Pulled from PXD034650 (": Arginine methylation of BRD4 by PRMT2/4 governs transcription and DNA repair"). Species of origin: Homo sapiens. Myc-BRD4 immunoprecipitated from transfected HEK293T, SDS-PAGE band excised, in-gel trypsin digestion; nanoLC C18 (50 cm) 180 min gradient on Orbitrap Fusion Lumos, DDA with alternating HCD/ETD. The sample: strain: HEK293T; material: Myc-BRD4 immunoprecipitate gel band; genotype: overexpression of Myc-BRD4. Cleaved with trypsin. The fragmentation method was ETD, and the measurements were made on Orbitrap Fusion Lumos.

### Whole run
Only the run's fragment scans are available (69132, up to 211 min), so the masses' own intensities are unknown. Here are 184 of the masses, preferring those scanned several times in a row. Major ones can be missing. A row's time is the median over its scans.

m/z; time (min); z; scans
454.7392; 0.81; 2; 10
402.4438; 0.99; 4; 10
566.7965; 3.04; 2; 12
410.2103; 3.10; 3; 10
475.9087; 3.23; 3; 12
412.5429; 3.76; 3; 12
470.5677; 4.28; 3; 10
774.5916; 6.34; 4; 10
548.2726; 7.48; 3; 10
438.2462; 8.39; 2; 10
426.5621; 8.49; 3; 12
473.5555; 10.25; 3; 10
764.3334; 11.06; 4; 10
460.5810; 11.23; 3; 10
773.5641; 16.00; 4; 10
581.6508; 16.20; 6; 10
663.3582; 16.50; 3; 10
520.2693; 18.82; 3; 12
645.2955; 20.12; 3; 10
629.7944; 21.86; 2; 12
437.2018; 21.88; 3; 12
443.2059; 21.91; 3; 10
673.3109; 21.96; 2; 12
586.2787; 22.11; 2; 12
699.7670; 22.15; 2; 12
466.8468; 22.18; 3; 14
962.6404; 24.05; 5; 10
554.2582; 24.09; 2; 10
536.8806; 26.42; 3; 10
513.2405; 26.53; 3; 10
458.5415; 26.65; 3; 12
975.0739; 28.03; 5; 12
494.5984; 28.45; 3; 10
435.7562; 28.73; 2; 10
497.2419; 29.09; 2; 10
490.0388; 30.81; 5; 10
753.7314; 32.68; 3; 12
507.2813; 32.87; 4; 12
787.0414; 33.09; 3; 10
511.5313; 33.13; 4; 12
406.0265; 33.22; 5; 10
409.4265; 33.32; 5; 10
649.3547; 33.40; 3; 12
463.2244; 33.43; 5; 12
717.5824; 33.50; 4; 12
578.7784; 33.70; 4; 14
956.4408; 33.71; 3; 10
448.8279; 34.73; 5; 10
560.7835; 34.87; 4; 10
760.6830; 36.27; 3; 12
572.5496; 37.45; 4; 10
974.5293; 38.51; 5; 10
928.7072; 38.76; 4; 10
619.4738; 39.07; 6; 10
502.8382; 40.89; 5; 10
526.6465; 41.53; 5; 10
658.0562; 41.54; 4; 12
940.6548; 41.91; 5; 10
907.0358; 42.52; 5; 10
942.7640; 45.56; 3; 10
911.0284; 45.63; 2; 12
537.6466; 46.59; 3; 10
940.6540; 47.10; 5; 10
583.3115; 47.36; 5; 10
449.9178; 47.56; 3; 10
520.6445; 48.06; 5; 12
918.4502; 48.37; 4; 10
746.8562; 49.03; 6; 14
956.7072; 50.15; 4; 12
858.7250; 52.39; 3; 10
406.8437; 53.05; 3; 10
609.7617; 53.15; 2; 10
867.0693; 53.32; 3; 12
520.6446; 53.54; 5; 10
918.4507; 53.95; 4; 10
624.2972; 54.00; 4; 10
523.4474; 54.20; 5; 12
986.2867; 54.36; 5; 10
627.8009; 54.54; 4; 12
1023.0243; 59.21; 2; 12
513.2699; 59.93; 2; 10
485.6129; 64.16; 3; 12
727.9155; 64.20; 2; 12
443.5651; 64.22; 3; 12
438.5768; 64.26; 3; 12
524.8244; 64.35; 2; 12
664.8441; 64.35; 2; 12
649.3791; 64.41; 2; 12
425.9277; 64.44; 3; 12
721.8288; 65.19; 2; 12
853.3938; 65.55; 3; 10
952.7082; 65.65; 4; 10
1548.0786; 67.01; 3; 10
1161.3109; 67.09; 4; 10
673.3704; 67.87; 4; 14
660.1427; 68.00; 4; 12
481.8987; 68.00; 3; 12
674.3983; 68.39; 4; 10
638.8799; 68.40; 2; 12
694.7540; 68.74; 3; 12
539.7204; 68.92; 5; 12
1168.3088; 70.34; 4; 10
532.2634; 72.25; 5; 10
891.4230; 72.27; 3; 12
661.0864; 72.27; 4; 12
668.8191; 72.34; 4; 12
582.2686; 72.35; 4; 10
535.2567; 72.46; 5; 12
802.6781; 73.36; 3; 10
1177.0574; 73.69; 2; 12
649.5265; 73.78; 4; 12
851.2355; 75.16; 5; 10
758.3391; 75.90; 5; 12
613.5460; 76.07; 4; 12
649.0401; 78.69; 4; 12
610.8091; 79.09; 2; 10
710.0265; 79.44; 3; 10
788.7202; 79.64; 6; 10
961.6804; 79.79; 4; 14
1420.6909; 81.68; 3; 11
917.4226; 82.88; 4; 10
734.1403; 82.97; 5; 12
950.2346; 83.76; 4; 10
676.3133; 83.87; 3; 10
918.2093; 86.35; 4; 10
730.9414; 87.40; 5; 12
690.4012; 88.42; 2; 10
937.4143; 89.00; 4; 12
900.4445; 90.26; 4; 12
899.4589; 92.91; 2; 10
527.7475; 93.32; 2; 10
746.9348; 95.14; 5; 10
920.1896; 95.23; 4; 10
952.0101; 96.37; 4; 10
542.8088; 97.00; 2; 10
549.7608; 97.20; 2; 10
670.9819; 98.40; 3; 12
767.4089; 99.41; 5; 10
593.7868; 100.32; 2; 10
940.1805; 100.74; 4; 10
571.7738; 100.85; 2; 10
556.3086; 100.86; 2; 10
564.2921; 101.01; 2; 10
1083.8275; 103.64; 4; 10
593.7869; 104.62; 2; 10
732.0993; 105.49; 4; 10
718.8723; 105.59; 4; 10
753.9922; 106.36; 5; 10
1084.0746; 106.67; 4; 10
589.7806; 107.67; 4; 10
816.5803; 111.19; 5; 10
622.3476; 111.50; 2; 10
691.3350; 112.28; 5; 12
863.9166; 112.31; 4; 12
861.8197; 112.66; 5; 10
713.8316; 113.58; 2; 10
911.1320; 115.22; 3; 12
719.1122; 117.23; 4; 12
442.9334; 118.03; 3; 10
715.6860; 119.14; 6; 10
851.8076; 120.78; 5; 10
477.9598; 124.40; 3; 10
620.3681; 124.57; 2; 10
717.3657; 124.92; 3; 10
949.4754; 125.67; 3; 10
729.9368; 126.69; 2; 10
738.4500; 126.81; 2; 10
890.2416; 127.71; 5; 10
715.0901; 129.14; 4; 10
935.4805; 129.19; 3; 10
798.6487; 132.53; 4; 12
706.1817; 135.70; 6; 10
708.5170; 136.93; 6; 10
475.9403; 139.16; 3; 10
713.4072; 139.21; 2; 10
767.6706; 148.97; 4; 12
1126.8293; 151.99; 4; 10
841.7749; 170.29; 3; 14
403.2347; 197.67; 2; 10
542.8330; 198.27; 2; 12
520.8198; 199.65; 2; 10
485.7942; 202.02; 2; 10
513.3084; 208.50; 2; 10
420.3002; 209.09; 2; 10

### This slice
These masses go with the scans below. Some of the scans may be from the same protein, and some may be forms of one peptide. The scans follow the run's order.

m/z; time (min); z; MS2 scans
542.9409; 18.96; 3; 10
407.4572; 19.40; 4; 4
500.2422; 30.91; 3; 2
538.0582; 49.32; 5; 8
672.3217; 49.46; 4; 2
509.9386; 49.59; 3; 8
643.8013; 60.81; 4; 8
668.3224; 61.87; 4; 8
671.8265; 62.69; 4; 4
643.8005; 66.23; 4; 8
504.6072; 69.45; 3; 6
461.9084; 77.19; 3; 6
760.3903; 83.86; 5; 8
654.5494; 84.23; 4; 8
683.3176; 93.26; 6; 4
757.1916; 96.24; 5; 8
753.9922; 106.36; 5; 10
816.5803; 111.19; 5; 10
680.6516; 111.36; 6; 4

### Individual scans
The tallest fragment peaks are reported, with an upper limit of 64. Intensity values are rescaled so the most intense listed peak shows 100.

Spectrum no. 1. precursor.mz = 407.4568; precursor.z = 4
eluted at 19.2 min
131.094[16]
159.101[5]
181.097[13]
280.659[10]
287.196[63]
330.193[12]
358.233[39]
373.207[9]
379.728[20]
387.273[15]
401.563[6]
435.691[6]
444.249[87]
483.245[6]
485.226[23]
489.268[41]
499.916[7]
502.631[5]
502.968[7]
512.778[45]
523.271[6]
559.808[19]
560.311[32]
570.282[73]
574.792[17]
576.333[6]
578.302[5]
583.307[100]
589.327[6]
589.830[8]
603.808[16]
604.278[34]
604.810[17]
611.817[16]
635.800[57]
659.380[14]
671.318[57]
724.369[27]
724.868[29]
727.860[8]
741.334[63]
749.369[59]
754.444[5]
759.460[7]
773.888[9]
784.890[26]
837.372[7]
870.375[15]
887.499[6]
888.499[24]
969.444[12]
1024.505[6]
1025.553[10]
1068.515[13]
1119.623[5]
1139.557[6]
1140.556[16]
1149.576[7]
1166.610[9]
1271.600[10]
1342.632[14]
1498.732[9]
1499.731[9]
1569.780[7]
Peak annotations: 576.333 y5; 131.094 z1; 287.196 z2; 358.233 z3; 560.311 z5; 280.659 z5^2+; 659.380 z6; 330.193 z6^2+; 379.728 z7^2+; 887.499 z8; 444.249 z8^2+; 512.778 z9^2+; 724.369 z13^2+; 483.245 z13^3+; 181.097 c1; 604.278 c5; 741.334 c6; 870.375 c7; 435.691 c7^2+; 969.444 c8; 485.226 c8^2+; 1068.515 c9; 1139.557 c10; 570.282 c10^2+; 635.800 c11^2+; 671.318 c12^2+; 749.369 c13^2+; 499.916 c13^3+; 759.460 z7+H; 888.499 z8+H; 1025.553 z9+H; 724.868 z13^2+ 13C
Proposed peptide: YNPPDHEVVAMARK
Confidence in the match: firm
Protein: Bromodomain-containing protein 4 (BRD4, O60885) (or a close relative)

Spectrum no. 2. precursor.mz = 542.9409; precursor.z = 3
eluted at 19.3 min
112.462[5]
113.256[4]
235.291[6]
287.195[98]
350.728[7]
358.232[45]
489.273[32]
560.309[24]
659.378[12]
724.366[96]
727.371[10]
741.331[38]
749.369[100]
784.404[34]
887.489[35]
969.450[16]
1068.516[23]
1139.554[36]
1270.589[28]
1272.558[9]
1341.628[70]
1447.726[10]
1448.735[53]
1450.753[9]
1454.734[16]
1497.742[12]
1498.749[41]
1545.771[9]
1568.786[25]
The same neutral mass as scan 1, at another charge and at about the same time. The peaks in common include that scan's c10, c13^2+, z2, z3, z5, z6, z8 and z13^2+.
Peak annotations: 287.195 z2; 358.232 z3; 489.273 z4; 560.309 z5; 659.378 z6; 887.489 z8; 1447.726 z13; 724.366 z13^2+; 741.331 c6; 969.450 c8; 1068.516 c9; 1139.554 c10; 1270.589 c11; 1341.628 c12; 1497.742 c13; 749.369 c13^2+; 1448.735 z13+H
Proposed peptide: YNPPDHEVVAMARK
Confidence in the match: firm
Protein: Bromodomain-containing protein 4 (BRD4, O60885) (or a close relative)

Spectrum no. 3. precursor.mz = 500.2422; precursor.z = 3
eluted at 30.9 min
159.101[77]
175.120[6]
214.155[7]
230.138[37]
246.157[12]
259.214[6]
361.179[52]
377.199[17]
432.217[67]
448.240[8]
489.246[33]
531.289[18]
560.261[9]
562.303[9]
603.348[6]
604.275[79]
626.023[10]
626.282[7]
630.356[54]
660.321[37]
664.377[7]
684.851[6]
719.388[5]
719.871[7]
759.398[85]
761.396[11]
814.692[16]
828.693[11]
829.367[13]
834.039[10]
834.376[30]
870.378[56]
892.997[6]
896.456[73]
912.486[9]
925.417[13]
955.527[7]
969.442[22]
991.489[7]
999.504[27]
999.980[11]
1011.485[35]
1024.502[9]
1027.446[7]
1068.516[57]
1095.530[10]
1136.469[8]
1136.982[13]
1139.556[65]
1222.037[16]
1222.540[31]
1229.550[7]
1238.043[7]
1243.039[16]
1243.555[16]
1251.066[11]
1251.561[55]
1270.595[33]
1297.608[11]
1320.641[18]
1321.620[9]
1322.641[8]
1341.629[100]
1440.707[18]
Against scan 1, this peptide measures about 128.09 Da lighter. The peaks in common include scan 1's c5, c7, c8, c9 and c10. Shifted by that mass: that scan's z2 to 159.101 (z1 here), z3 to 230.138 (z2 here), z5 to 432.217 (z4 here), z6 to 531.289 (z5 here), z8 to 759.398 (z7 here).
Peak annotations: 175.120 y1; 246.157 y2; 377.199 y3; 159.101 z1; 230.138 z2; 361.179 z3; 432.217 z4; 531.289 z5; 630.356 z6; 759.398 z7; 896.456 z8; 1011.485 z9; 660.321 z12^2+; 489.246 c4; 604.275 c5; 870.378 c7; 969.442 c8; 1068.516 c9; 1139.556 c10; 1270.595 c11; 1341.629 c12; 1320.641 z12+H
Proposed peptide: YNPPDHEVVAMAR
Confidence in the match: firm
Protein: Bromodomain-containing protein 4 (BRD4, O60885) (or a close relative)

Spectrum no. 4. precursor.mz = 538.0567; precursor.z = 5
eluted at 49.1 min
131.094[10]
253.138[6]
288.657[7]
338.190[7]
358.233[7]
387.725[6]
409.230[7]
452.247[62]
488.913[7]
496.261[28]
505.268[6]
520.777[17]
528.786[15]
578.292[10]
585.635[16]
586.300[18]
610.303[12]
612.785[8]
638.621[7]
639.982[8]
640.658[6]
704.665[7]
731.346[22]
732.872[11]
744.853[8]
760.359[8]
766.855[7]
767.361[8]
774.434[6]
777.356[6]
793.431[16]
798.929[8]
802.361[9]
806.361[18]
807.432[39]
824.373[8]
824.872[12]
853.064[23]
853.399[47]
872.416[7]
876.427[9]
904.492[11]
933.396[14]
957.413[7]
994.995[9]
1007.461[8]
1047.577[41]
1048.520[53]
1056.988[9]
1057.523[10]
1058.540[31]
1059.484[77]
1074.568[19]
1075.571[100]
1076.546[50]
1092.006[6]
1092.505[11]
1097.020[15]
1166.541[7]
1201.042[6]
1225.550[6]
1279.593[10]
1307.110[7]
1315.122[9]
Relative to scan 1, this peptide measures about 1059.45 Da heavier. The peaks in common include that scan's z1 and z3. Moved by the same mass, divided by the ion's charge: that scan's c12^2+ to 1201.042 (c20^2+ here), c13^3+ to 853.064 (c21^3+ here).
Peak annotations: 131.094 z1; 358.233 z3; 505.268 z4; 253.138 z4^2+; 288.657 z5^2+; 338.190 z6^2+; 774.434 z7; 387.725 z7^2+; 452.247 z8^2+; 520.777 z9^2+; 578.292 z10^2+; 585.635 z15^3+; 639.982 z16^3+; 731.346 z18^3+; 760.359 z19^3+; 409.230 c3; 496.261 c4; 610.303 c5; 933.396 c7; 612.785 c9^2+; 766.855 c12^2+; 824.373 c13^2+; 957.413 c15^2+; 638.621 c15^3+; 704.665 c17^3+; 1092.006 c18^2+; 777.356 c19^3+; 1201.042 c20^2+; 853.064 c21^3+; 904.492 z8+H; 767.361 c12^2+ 13C; 824.872 c13^2+ 13C; 853.399 c21^3+ 13C; 1092.505 c18^2+ 13C
Proposed peptide: LMFSNC[+57.0215]YKYNPPDHEVVAM[+15.9949]ARK
Confidence in the match: firm
Protein: Bromodomain-containing protein 4 (BRD4, O60885) (or a close relative)

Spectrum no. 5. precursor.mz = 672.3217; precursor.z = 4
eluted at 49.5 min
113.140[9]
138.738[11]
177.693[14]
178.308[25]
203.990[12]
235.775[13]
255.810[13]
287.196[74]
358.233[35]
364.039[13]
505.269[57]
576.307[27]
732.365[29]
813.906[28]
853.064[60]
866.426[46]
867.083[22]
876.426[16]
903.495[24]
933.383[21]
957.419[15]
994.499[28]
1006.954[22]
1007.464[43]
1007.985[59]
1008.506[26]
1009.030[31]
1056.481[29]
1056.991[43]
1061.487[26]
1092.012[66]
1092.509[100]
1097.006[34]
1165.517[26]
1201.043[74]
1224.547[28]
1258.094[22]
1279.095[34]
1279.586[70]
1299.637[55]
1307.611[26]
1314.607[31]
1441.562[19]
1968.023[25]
The same neutral mass as scan 4, at another charge and at about the same time. Recurring here: that scan's c15^2+, c18^2+, c20^2+, c21^3+, z3 and z4.
Peak annotations: 287.196 z2; 358.233 z3; 505.269 z4; 576.307 z5; 903.495 z8; 732.365 z13^2+; 1061.487 c8; 1224.547 c9; 957.419 c15^2+; 1006.954 c16^2+; 1056.481 c17^2+; 1092.012 c18^2+; 1165.517 c19^2+; 1201.043 c20^2+; 1279.095 c21^2+; 853.064 c21^3+; 1007.464 c16^2+ 13C; 1056.991 c17^2+ 13C; 1092.509 c18^2+ 13C; 1279.586 c21^2+ 13C
Proposed peptide: LMFSNC[+57.0215]YKYNPPDHEVVAM[+15.9949]ARK
Confidence in the match: firm
Protein: Bromodomain-containing protein 4 (BRD4, O60885) (or a close relative)

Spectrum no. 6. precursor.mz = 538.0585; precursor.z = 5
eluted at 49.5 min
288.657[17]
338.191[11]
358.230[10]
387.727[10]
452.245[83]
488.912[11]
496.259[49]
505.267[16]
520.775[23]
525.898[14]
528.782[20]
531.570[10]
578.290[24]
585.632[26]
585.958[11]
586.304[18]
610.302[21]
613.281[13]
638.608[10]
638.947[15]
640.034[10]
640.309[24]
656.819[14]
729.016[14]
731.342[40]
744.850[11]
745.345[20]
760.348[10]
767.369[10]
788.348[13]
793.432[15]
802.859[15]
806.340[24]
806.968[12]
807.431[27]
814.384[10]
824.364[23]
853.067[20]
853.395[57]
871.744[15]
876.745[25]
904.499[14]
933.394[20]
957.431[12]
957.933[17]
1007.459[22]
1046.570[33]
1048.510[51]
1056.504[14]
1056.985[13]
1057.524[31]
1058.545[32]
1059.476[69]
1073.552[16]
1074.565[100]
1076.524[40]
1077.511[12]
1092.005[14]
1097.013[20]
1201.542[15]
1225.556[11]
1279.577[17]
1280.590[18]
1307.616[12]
Same neutral mass as scan 5, in a different charge state and at about the same time. Shared peaks include that scan's c15^2+, c18^2+, c21^3+, z3 and z4.
Peak annotations: 358.230 z3; 505.267 z4; 288.657 z5^2+; 338.191 z6^2+; 387.727 z7^2+; 452.245 z8^2+; 520.775 z9^2+; 578.290 z10^2+; 585.632 z15^3+; 731.342 z18^3+; 760.348 z19^3+; 496.259 c4; 610.302 c5; 933.394 c7; 824.364 c13^2+; 957.431 c15^2+; 638.608 c15^3+; 1092.005 c18^2+; 853.067 c21^3+; 638.947 c15^3+ 13C; 853.395 c21^3+ 13C; 957.933 c15^2+ 13C
Proposed peptide: LMFSNC[+57.0215]YKYNPPDHEVVAM[+15.9949]ARK
Confidence in the match: firm
Protein: Bromodomain-containing protein 4 (BRD4, O60885) (or a close relative)

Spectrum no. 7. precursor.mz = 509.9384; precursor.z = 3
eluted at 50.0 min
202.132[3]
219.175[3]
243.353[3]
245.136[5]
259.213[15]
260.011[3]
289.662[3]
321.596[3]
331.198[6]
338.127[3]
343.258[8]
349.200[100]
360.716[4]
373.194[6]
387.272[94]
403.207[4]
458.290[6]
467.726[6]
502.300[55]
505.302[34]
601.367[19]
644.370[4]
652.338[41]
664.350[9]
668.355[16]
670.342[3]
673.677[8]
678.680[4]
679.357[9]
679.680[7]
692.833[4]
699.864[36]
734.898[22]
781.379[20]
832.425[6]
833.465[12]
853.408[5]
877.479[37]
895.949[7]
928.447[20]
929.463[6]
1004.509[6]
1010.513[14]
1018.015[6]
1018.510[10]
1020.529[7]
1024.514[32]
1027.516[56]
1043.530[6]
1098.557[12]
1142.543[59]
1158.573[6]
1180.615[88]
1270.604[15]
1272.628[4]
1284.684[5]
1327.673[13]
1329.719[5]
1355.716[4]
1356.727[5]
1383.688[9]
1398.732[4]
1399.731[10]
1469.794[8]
Peak annotations: 668.355 y5; 1043.530 y8; 202.132 z2; 349.200 z3; 505.302 z4; 652.338 z5; 781.379 z6; 928.447 z7; 1027.516 z8; 1142.543 z9; 1270.604 z10; 1383.688 z11; 259.213 c2; 387.272 c3; 502.300 c4; 601.367 c5; 877.479 c7; 1024.514 c8; 1180.615 c9; 1327.673 c10; 664.350 c10^2+; 1398.732 c11; 699.864 c11^2+
Proposed peptide: KLQDVFEM[+15.9949]RFAK
Confidence in the match: firm
Protein: Bromodomain-containing protein 4 (BRD4, O60885) (or a close relative)

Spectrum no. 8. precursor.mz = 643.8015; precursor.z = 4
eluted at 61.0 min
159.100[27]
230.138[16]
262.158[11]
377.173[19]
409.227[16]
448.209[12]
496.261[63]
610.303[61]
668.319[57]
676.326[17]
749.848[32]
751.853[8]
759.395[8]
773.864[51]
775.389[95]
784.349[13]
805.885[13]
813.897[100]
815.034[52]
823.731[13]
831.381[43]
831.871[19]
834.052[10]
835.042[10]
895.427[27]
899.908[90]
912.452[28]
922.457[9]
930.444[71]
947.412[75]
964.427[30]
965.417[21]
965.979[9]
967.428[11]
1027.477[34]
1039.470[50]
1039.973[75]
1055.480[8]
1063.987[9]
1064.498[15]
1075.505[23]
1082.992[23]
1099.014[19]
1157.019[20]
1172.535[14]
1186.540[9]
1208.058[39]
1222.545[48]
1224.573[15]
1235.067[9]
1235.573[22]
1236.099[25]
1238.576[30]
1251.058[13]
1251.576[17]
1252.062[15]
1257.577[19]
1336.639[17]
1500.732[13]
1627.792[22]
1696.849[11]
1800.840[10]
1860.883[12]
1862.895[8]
Relative to scan 4, this peptide measures about 114.07 Da lighter. The peaks in common include scan 4's c3, c4 and c5.
Peak annotations: 159.100 z1; 230.138 z2; 377.173 z3; 448.209 z4; 775.389 z7; 912.452 z8; 1027.477 z9; 668.319 z12^2+; 749.848 z13^2+; 1039.470 z17^2+; 1082.992 z18^2+; 815.034 z20^3+; 262.158 c2; 409.227 c3; 496.261 c4; 610.303 c5; 1075.505 c8; 1238.576 c9; 773.864 c12^2+; 831.381 c13^2+; 899.908 c14^2+; 964.427 c15^2+; 1099.014 c18^2+; 1172.535 c19^2+; 1208.058 c20^2+; 1336.639 z12+H; 1039.973 z17^2+ 13C
Proposed peptide: LMFSNC[+57.0215]YK[+14.0157]YNPPDHEVVAM[+15.9949]AR
Confidence in the match: firm
Protein: Bromodomain-containing protein 4 (BRD4, O60885) (or a close relative)

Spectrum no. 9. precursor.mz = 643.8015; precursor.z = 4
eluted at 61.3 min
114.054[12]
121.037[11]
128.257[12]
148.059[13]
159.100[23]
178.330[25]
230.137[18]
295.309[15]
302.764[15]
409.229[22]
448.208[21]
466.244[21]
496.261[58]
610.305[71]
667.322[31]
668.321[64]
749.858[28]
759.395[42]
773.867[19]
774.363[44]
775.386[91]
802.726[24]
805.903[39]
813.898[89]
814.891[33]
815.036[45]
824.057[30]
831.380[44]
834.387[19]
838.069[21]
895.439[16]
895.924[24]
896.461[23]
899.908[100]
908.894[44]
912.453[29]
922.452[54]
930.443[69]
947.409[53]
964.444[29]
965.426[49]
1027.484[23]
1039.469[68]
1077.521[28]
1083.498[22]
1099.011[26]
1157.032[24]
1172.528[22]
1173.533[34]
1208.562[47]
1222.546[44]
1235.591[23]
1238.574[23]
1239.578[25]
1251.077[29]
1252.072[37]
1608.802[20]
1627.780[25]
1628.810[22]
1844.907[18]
Same precursor as scan 8 and at about the same time. Shared peaks include scan 8's z4, z7, z8, z9, z12^2+, z13^2+, z17^2+ and z20^3+.
Peak annotations: 159.100 z1; 230.137 z2; 448.208 z4; 775.386 z7; 912.453 z8; 1027.484 z9; 668.321 z12^2+; 749.858 z13^2+; 1039.469 z17^2+; 815.036 z20^3+; 409.229 c3; 496.261 c4; 610.305 c5; 1238.574 c9; 773.867 c12^2+; 831.380 c13^2+; 899.908 c14^2+; 964.444 c15^2+; 1099.011 c18^2+; 1172.528 c19^2+; 1239.578 c9 13C
Proposed peptide: LMFSNC[+57.0215]YK[+14.0157]YNPPDHEVVAM[+15.9949]AR
Confidence in the match: firm
Protein: Bromodomain-containing protein 4 (BRD4, O60885) (or a close relative)

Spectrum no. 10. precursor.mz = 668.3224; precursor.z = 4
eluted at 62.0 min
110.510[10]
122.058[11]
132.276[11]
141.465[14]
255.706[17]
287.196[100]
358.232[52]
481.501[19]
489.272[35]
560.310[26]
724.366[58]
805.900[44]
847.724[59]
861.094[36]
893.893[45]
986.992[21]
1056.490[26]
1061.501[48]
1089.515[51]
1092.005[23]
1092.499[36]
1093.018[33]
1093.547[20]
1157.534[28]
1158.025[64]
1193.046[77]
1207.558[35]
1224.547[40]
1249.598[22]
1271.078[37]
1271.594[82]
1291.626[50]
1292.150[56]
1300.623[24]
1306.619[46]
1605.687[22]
Compared with scan 4, the neutral mass is about 15.99 Da lighter. Recurring here: scan 4's c18^2+ and z3. Shifted by that mass, divided by the ion's charge: scan 4's c20^2+ to 1193.046, c21^3+ to 847.724, z4 to 489.272.
Peak annotations: 287.196 z2; 358.232 z3; 489.272 z4; 560.310 z5; 724.366 z13^2+; 805.900 z14^2+; 1061.501 c8; 1224.547 c9; 1056.490 c17^2+; 1092.005 c18^2+; 1157.534 c19^2+; 1193.046 c20^2+; 1271.078 c21^2+; 847.724 c21^3+; 1092.499 c18^2+ 13C
Proposed peptide: LMFSNC[+57.0215]YKYNPPDHEVVAMARK
Confidence in the match: good
Protein: Bromodomain-containing protein 4 (BRD4, O60885) (or a close relative)

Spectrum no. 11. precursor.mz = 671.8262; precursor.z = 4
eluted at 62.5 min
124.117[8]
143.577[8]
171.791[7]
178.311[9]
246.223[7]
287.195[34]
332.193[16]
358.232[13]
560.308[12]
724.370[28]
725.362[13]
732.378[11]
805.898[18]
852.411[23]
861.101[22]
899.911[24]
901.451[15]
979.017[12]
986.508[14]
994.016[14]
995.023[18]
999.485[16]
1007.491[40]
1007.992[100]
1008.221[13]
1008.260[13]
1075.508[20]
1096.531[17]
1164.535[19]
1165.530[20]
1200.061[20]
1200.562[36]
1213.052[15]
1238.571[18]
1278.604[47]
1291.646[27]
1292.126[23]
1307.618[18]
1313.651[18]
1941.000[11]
Against scan 10, this peptide measures about 14.02 Da heavier. Recurring here: scan 10's z2, z3, z5, z13^2+ and z14^2+. Shifted by that mass, divided by the ion's charge: scan 10's c8 to 1075.508, c9 to 1238.571, c19^2+ to 1164.535, c20^2+ to 1200.061, c21^3+ to 852.411.
Peak annotations: 287.195 z2; 358.232 z3; 560.308 z5; 724.370 z13^2+; 805.898 z14^2+; 1075.508 c8; 1238.571 c9; 899.911 c14^2+; 1164.535 c19^2+; 1200.061 c20^2+; 852.411 c21^3+; 1200.562 c20^2+ 13C
Proposed peptide: LMFSNC[+57.0215]YK[+14.0157]YNPPDHEVVAMARK
Confidence in the match: good
Protein: Bromodomain-containing protein 4 (BRD4, O60885) (or a close relative)

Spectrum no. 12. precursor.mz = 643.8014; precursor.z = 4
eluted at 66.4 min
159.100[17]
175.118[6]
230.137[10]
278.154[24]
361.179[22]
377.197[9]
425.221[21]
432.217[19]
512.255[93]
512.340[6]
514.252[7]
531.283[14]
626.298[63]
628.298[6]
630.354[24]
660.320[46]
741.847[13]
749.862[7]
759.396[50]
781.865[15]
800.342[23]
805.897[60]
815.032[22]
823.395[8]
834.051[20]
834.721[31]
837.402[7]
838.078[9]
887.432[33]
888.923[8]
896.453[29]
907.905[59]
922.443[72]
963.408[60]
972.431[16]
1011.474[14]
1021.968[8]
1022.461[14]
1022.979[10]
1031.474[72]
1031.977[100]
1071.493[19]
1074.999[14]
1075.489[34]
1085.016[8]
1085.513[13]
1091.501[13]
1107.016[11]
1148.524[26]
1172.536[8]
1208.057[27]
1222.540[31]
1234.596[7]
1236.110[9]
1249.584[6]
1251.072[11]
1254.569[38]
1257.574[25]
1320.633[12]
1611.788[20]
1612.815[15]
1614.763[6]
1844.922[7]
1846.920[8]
The same precursor as scan 8, but 5 min later. A modification may sit on another residue here, which would move the fragments between the two sites. Shared peaks include scan 8's c19^2+, c20^2+, z1, z2 and z20^3+.
Peak annotations: 175.118 y1; 377.197 y3; 159.100 z1; 230.137 z2; 361.179 z3; 432.217 z4; 531.283 z5; 630.354 z6; 759.396 z7; 896.453 z8; 1011.474 z9; 660.320 z12^2+; 741.847 z13^2+; 1031.474 z17^2+; 1074.999 z18^2+; 1148.524 z19^2+; 815.032 z20^3+; 278.154 c2; 425.221 c3; 512.255 c4; 626.298 c5; 1091.501 c8; 1254.569 c9; 781.865 c12^2+; 907.905 c14^2+; 972.431 c15^2+; 1021.968 c16^2+; 1071.493 c17^2+; 1107.016 c18^2+; 1172.536 c19^2+; 1208.057 c20^2+; 1320.633 z12+H; 1022.461 c16^2+ 13C; 1031.977 z17^2+ 13C
Proposed peptide: LM[+15.9949]FSNC[+57.0215]YK[+14.0157]YNPPDHEVVAMAR
Confidence in the match: firm
Protein: Bromodomain-containing protein 4 (BRD4, O60885) (or a close relative)

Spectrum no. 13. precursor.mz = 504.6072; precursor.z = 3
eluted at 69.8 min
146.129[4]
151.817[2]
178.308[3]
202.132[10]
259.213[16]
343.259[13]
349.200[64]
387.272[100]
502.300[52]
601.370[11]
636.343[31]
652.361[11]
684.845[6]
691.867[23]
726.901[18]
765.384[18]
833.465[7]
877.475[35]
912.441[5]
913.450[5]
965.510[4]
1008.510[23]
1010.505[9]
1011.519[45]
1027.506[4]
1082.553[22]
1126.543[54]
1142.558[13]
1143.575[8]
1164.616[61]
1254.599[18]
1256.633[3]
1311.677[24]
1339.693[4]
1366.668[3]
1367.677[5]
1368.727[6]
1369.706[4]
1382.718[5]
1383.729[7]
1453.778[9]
Relative to scan 7, this peptide measures about 15.99 Da lighter. Recurring here: scan 7's c2, c3, c4, c5, c7, z2 and z3. Moved by the same mass, divided by the ion's charge: scan 7's c8 to 1008.510, c9 to 1164.616, c10 to 1311.677, c11 to 1382.718, c11^2+ to 691.867.
Peak annotations: 652.361 y5; 1142.558 y9; 202.132 z2; 349.200 z3; 636.343 z5; 765.384 z6; 912.441 z7; 1011.519 z8; 1126.543 z9; 1254.599 z10; 1367.677 z11; 146.129 c1; 259.213 c2; 387.272 c3; 502.300 c4; 601.370 c5; 877.475 c7; 1008.510 c8; 1164.616 c9; 1311.677 c10; 1382.718 c11; 691.867 c11^2+; 913.450 z7 13C; 1383.729 c11 13C
Proposed peptide: KLQDVFEMRFAK
Confidence in the match: firm
Protein: Bromodomain-containing protein 4 (BRD4, O60885) (or a close relative)

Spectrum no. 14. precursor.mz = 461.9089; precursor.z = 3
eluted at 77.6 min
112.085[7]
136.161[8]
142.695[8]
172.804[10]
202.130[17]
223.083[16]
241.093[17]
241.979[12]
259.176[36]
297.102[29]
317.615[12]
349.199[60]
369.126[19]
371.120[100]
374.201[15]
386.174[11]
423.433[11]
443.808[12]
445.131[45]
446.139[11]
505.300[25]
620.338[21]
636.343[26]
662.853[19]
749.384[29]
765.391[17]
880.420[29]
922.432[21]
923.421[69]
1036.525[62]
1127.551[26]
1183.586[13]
Compared with scan 13, the neutral mass is about 128.09 Da lighter. Shared peaks include scan 13's z2, z3, z5 and z6. Moved by the same mass: that scan's c3 to 259.176 (c2 here), c4 to 374.201 (c3 here), c7 to 749.384 (c6 here), c8 to 880.420 (c7 here), c9 to 1036.525 (c8 here).
Peak annotations: 202.130 z2; 349.199 z3; 505.300 z4; 636.343 z5; 765.391 z6; 259.176 c2; 374.201 c3; 620.338 c5; 749.384 c6; 880.420 c7; 1036.525 c8; 1183.586 c9; 1127.551 z9+H
Proposed peptide: LQDVFEMRFAK
Confidence in the match: firm
Protein: Bromodomain-containing protein 4 (BRD4, O60885) (or a close relative)

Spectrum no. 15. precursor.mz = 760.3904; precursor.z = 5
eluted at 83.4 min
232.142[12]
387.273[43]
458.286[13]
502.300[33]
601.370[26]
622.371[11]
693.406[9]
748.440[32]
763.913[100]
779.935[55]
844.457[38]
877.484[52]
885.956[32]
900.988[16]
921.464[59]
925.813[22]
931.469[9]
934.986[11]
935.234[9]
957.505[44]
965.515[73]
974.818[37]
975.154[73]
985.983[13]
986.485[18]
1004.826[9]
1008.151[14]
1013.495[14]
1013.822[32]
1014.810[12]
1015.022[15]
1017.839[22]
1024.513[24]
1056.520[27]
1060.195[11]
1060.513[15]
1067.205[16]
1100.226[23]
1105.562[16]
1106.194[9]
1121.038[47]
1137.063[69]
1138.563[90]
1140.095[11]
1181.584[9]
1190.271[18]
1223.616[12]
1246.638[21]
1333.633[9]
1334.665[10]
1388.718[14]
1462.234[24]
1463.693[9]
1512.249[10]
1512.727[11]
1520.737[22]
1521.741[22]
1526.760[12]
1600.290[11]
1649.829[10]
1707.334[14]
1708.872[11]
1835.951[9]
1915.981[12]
Compared with scan 7, this peptide measures about 2270.12 Da heavier. Shared peaks include that scan's c3, c4, c5, c7 and c8.
Peak annotations: 232.142 z2; 622.371 z6; 693.406 z7; 779.935 z16^2+; 844.457 z17^2+; 957.505 z19^2+; 1015.022 z20^2+; 1137.063 z22^2+; 925.813 z26^3+; 1017.839 z28^3+; 387.273 c3; 502.300 c4; 601.370 c5; 748.440 c6; 877.484 c7; 1024.513 c8; 763.913 c12^2+; 885.956 c14^2+; 1056.520 c17^2+; 1121.038 c18^2+; 974.818 c25^3+; 1223.616 c33^3+; 975.154 c25^3+ 13C
Proposed peptide: KLQDVFEM[+15.9949]RFAKM[+15.9949]PDEPEEPVVAVSSPAVPPPTK
Confidence in the match: good
Protein: Bromodomain-containing protein 4 (BRD4, O60885)

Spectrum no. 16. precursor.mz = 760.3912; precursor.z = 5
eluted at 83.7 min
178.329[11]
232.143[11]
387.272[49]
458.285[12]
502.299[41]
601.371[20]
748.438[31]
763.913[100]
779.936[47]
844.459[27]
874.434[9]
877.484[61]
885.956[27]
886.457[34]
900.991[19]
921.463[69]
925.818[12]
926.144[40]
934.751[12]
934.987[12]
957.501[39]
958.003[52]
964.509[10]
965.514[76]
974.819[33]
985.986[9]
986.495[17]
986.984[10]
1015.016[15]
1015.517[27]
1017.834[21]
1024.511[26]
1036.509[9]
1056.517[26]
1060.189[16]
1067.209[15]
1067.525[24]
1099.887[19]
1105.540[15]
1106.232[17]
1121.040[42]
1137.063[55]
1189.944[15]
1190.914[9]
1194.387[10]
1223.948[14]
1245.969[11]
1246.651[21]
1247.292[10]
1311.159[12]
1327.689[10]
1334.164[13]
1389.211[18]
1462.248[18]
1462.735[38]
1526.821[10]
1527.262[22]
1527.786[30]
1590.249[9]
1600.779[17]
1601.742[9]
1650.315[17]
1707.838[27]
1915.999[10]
The same precursor as scan 15 and at about the same time. The peaks in common include that scan's z2, z16^2+, z17^2+, z19^2+, z20^2+, z22^2+, z26^3+ and z28^3+.
Peak annotations: 232.143 z2; 779.936 z16^2+; 844.459 z17^2+; 957.501 z19^2+; 1015.016 z20^2+; 1137.063 z22^2+; 925.818 z26^3+; 1017.834 z28^3+; 1099.887 z30^3+; 387.272 c3; 502.299 c4; 601.371 c5; 748.438 c6; 877.484 c7; 1024.511 c8; 1327.689 c10; 1526.821 c12; 763.913 c12^2+; 885.956 c14^2+; 1056.517 c17^2+; 1121.040 c18^2+; 974.819 c25^3+; 1189.944 c32^3+; 886.457 c14^2+ 13C; 958.003 z19^2+ 13C; 1015.517 z20^2+ 13C
Proposed peptide: KLQDVFEM[+15.9949]RFAKM[+15.9949]PDEPEEPVVAVSSPAVPPPTK
Confidence in the match: good
Protein: Bromodomain-containing protein 4 (BRD4, O60885)

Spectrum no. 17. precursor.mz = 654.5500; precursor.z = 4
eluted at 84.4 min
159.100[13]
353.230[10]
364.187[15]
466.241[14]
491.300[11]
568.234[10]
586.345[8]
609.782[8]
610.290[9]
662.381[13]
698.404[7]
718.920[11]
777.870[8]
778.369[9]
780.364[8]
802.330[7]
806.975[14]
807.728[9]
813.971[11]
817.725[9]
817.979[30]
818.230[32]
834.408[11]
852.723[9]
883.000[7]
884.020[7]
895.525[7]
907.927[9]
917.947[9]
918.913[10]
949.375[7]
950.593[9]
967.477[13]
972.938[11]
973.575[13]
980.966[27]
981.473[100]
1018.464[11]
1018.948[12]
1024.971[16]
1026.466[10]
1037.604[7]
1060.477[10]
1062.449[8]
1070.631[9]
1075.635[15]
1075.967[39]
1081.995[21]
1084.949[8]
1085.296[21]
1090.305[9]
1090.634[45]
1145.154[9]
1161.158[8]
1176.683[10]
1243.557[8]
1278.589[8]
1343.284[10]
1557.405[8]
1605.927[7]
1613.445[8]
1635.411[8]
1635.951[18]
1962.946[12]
Peak annotations: 568.234 z4; 802.330 z6; 949.375 z7; 1062.449 z8; 609.782 z9^2+; 918.913 z15^2+; 1018.464 z17^2+; 1075.967 z18^2+; 466.241 c3; 780.364 c6; 777.870 c13^2+; 834.408 c14^2+; 907.927 c15^2+; 981.473 c16^2+; 1024.971 c17^2+; 1081.995 c18^2+; 1243.557 c20^2+; 778.369 c13^2+ 13C
Proposed peptide: EYRDAQEFGADVRLM[+15.9949]FSNC[+57.0215]YK
Confidence in the match: firm
Protein: Bromodomain-containing protein 4 (BRD4, O60885)

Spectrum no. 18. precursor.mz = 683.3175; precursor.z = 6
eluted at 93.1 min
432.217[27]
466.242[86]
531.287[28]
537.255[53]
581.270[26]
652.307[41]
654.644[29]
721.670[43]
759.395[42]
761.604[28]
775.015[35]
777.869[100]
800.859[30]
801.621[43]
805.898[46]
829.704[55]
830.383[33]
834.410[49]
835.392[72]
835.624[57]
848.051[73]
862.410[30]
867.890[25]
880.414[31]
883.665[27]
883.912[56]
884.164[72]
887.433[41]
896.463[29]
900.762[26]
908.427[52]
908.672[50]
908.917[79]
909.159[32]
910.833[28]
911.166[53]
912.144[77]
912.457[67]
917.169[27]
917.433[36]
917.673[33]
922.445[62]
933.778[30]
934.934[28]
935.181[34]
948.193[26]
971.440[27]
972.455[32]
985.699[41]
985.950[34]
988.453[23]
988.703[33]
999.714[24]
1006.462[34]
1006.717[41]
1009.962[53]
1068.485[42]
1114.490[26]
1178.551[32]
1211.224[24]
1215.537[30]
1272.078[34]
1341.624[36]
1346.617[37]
Relative to scan 17, this peptide measures about 1479.69 Da heavier. Shared peaks include that scan's c3, c13^2+ and c14^2+.
Peak annotations: 432.217 z4; 531.287 z5; 759.395 z7; 896.463 z8; 805.898 z14^2+; 887.433 z15^2+; 848.051 z21^3+; 466.242 c3; 581.270 c4; 652.307 c5; 777.869 c13^2+; 834.410 c14^2+; 654.644 c16^3+; 721.670 c18^3+; 775.015 c19^3+
Proposed peptide: EYRDAQEFGADVRLM[+15.9949]FSNC[+57.0215]YKYNPPDHEVVAMAR
Confidence in the match: good
Protein: Bromodomain-containing protein 4 (BRD4, O60885)

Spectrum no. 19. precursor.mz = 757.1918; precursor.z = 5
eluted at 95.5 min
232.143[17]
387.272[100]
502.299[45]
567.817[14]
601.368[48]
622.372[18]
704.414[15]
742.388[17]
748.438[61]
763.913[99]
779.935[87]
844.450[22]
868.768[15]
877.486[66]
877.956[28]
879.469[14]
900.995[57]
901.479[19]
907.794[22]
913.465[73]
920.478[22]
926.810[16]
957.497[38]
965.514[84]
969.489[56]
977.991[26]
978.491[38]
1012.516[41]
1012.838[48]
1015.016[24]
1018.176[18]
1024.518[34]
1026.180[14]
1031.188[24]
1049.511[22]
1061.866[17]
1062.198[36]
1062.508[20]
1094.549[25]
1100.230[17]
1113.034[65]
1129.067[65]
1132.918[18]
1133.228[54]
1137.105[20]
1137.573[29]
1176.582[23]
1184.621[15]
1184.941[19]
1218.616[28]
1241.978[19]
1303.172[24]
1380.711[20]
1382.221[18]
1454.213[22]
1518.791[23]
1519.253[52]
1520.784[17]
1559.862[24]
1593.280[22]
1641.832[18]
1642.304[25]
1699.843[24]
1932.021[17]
Relative to scan 15, this peptide measures about 15.99 Da lighter. The peaks in common include scan 15's c8, c12^2+, z2, z6, z16^2+, z17^2+, z19^2+ and z20^2+. Moved by the same mass, divided by the ion's charge: scan 15's c14^2+ to 877.956, c18^2+ to 1113.034, c25^3+ to 969.489, z22^2+ to 1129.067, z26^3+ to 920.478.
Peak annotations: 232.143 z2; 622.372 z6; 567.817 z12^2+; 779.935 z16^2+; 844.450 z17^2+; 957.497 z19^2+; 1015.016 z20^2+; 1129.067 z22^2+; 920.478 z26^3+; 1012.516 z28^3+; 1094.549 z30^3+; 387.272 c3; 502.299 c4; 601.368 c5; 748.438 c6; 877.486 c7; 1024.518 c8; 763.913 c12^2+; 877.956 c14^2+; 1113.034 c18^2+; 969.489 c25^3+; 1184.621 c32^3+; 1559.862 z16+H
Proposed peptide: KLQDVFEM[+15.9949]RFAKMPDEPEEPVVAVSSPAVPPPTK
Confidence in the match: good
Protein: Bromodomain-containing protein 4 (BRD4, O60885)

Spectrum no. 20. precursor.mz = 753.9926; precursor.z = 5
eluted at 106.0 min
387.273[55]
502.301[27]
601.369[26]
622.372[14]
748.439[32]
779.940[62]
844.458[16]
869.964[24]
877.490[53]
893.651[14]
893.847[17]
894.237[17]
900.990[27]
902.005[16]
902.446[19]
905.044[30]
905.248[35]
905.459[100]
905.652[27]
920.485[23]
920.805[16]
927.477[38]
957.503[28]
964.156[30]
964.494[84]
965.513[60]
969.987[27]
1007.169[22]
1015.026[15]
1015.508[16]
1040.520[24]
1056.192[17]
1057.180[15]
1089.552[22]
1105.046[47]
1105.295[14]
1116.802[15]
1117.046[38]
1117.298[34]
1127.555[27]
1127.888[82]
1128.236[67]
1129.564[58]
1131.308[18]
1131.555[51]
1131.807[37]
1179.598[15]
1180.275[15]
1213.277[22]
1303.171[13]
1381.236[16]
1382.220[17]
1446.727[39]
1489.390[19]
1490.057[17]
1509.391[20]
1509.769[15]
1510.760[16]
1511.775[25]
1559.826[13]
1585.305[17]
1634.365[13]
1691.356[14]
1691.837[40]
Against scan 19, the neutral mass is about 16.00 Da lighter. Shared peaks include that scan's c6, c7, z6, z16^2+, z17^2+, z19^2+, z20^2+ and z26^3+. Moved by the same mass, divided by the ion's charge: that scan's c14^2+ to 869.964, c18^2+ to 1105.046, c25^3+ to 964.156, z28^3+ to 1007.169.
Peak annotations: 622.372 z6; 779.940 z16^2+; 844.458 z17^2+; 957.503 z19^2+; 1015.026 z20^2+; 920.485 z26^3+; 1007.169 z28^3+; 1056.192 z29^3+; 1127.555 z31^3+; 387.273 c3; 502.301 c4; 601.369 c5; 748.439 c6; 877.490 c7; 869.964 c14^2+; 927.477 c15^2+; 1040.520 c17^2+; 1105.046 c18^2+; 964.156 c25^3+; 964.494 c25^3+ 13C; 1127.888 z31^3+ 13C
Proposed peptide: KLQDVFEMRFAKMPDEPEEPVVAVSSPAVPPPTK
Confidence in the match: good
Protein: Bromodomain-containing protein 4 (BRD4, O60885)

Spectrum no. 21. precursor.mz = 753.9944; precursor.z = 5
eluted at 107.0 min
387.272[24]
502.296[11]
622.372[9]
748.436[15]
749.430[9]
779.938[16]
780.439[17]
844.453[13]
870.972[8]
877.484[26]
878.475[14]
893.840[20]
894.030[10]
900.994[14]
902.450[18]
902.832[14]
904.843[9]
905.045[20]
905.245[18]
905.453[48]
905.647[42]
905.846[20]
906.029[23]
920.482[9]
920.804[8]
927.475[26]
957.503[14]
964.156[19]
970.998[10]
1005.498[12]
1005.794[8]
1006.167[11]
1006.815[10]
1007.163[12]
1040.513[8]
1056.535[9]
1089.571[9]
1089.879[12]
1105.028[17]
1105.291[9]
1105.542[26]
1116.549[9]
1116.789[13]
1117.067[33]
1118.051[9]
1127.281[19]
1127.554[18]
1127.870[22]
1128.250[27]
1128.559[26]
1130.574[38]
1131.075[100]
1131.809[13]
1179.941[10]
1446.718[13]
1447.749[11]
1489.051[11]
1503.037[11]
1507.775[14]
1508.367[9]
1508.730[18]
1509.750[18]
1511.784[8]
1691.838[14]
The same precursor as scan 20. Recurring here: that scan's c25^3+, z6, z16^2+, z17^2+, z19^2+, z26^3+, z28^3+ and z31^3+.
Peak annotations: 622.372 z6; 779.938 z16^2+; 844.453 z17^2+; 957.503 z19^2+; 920.482 z26^3+; 1007.163 z28^3+; 1127.554 z31^3+; 387.272 c3; 502.296 c4; 748.436 c6; 877.484 c7; 927.475 c15^2+; 1040.513 c17^2+; 1105.028 c18^2+; 964.156 c25^3+; 780.439 z16^2+ 13C
Proposed peptide: KLQDVFEMRFAKMPDEPEEPVVAVSSPAVPPPTK
Confidence in the match: good
Protein: Bromodomain-containing protein 4 (BRD4, O60885)

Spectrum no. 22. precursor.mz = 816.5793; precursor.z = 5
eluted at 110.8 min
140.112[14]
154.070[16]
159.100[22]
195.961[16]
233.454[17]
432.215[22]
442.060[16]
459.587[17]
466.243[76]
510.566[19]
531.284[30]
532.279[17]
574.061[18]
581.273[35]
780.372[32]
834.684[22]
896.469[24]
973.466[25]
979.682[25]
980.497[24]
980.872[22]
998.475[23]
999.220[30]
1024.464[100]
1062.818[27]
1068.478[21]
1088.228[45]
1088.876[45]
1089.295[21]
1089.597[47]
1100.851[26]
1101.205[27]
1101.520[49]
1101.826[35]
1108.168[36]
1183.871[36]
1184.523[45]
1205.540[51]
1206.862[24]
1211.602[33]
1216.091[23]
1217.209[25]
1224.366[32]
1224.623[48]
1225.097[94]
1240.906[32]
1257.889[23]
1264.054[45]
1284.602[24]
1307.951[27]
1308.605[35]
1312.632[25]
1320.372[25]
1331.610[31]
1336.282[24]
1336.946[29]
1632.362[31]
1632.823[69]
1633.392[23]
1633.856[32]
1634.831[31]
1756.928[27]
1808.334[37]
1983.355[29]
Compared with scan 18, the neutral mass is about 16.00 Da lighter. Shared peaks include that scan's c3, c4, z4, z5 and z8.
Peak annotations: 159.100 z1; 432.215 z4; 531.284 z5; 896.469 z8; 1024.464 z17^2+; 1100.851 z28^3+; 1205.540 z31^3+; 466.243 c3; 581.273 c4; 780.372 c6; 1184.523 c10; 973.466 c16^2+; 1183.871 c29^3+; 1307.951 c33^3+
Proposed peptide: EYRDAQEFGADVRLMFSNC[+57.0215]YKYNPPDHEVVAMAR
Confidence in the match: good
Protein: Bromodomain-containing protein 4 (BRD4, O60885)

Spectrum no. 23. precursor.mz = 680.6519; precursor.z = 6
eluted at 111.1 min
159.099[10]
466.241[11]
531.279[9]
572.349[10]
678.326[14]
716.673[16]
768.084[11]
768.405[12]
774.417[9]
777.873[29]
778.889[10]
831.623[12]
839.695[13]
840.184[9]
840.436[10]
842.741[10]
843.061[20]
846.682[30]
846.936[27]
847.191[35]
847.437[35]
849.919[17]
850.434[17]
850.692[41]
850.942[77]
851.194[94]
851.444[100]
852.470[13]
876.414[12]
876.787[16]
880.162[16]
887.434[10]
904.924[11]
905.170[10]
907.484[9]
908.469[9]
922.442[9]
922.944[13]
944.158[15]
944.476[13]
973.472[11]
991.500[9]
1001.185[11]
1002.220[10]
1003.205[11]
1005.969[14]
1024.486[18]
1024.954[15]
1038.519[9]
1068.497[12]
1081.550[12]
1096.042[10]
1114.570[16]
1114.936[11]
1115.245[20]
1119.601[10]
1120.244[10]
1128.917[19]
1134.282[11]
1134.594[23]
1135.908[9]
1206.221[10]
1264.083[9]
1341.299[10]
The same neutral mass as scan 22, at another charge and at about the same time. The peaks in common include scan 22's c3, c16^2+, z1, z5 and z17^2+.
Peak annotations: 159.099 z1; 531.279 z5; 887.434 z15^2+; 1024.486 z17^2+; 466.241 c3; 777.873 c13^2+; 973.472 c16^2+; 678.326 c17^3+
Proposed peptide: EYRDAQEFGADVRLMFSNC[+57.0215]YKYNPPDHEVVAMAR
Confidence in the match: tentative
Protein: Bromodomain-containing protein 4 (BRD4, O60885), if the peptide is right

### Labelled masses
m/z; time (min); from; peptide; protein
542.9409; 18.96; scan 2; YNPPDHEVVAMARK; BRD4 (or a close relative)
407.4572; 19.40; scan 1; YNPPDHEVVAMARK; BRD4 (or a close relative)
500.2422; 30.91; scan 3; YNPPDHEVVAMAR; BRD4 (or a close relative)
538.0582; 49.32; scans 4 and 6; LMFSNC[+57.0215]YKYNPPDHEVVAM[+15.9949]ARK; BRD4 (or a close relative)
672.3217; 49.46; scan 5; LMFSNC[+57.0215]YKYNPPDHEVVAM[+15.9949]ARK; BRD4 (or a close relative)
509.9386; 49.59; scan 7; KLQDVFEM[+15.9949]RFAK; BRD4 (or a close relative)
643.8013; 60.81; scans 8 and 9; LMFSNC[+57.0215]YK[+14.0157]YNPPDHEVVAM[+15.9949]AR; BRD4 (or a close relative)
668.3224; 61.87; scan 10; LMFSNC[+57.0215]YKYNPPDHEVVAMARK; BRD4 (or a close relative)
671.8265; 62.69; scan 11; LMFSNC[+57.0215]YK[+14.0157]YNPPDHEVVAMARK; BRD4 (or a close relative)
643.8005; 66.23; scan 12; LM[+15.9949]FSNC[+57.0215]YK[+14.0157]YNPPDHEVVAMAR; BRD4 (or a close relative)
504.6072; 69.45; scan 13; KLQDVFEMRFAK; BRD4 (or a close relative)
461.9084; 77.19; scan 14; LQDVFEMRFAK; BRD4 (or a close relative)
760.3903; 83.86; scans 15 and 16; KLQDVFEM[+15.9949]RFAKM[+15.9949]PDEPEEPVVAVSSPAVPPPTK; BRD4
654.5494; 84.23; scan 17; EYRDAQEFGADVRLM[+15.9949]FSNC[+57.0215]YK; BRD4
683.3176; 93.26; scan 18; EYRDAQEFGADVRLM[+15.9949]FSNC[+57.0215]YKYNPPDHEVVAMAR; BRD4
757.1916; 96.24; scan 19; KLQDVFEM[+15.9949]RFAKMPDEPEEPVVAVSSPAVPPPTK; BRD4
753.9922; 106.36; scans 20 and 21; KLQDVFEMRFAKMPDEPEEPVVAVSSPAVPPPTK; BRD4
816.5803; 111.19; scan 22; EYRDAQEFGADVRLMFSNC[+57.0215]YKYNPPDHEVVAMAR; BRD4
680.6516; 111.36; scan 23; EYRDAQEFGADVRLMFSNC[+57.0215]YKYNPPDHEVVAMAR (uncertain); BRD4, if the peptide is right

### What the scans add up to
- Scans 1, 2, 3, 4, 5, 6, 7, 8, 9, 10, 11, 12, 13, 14, 15, 16, 17, 18, 19, 20, 21 and 22: 9 peptides of Bromodomain-containing protein 4 (BRD4, O60885). These scans cover residues 411-478 of its 1362 residues. 6 of the peptides could also come from a close relative. Scan 23 may belong here too.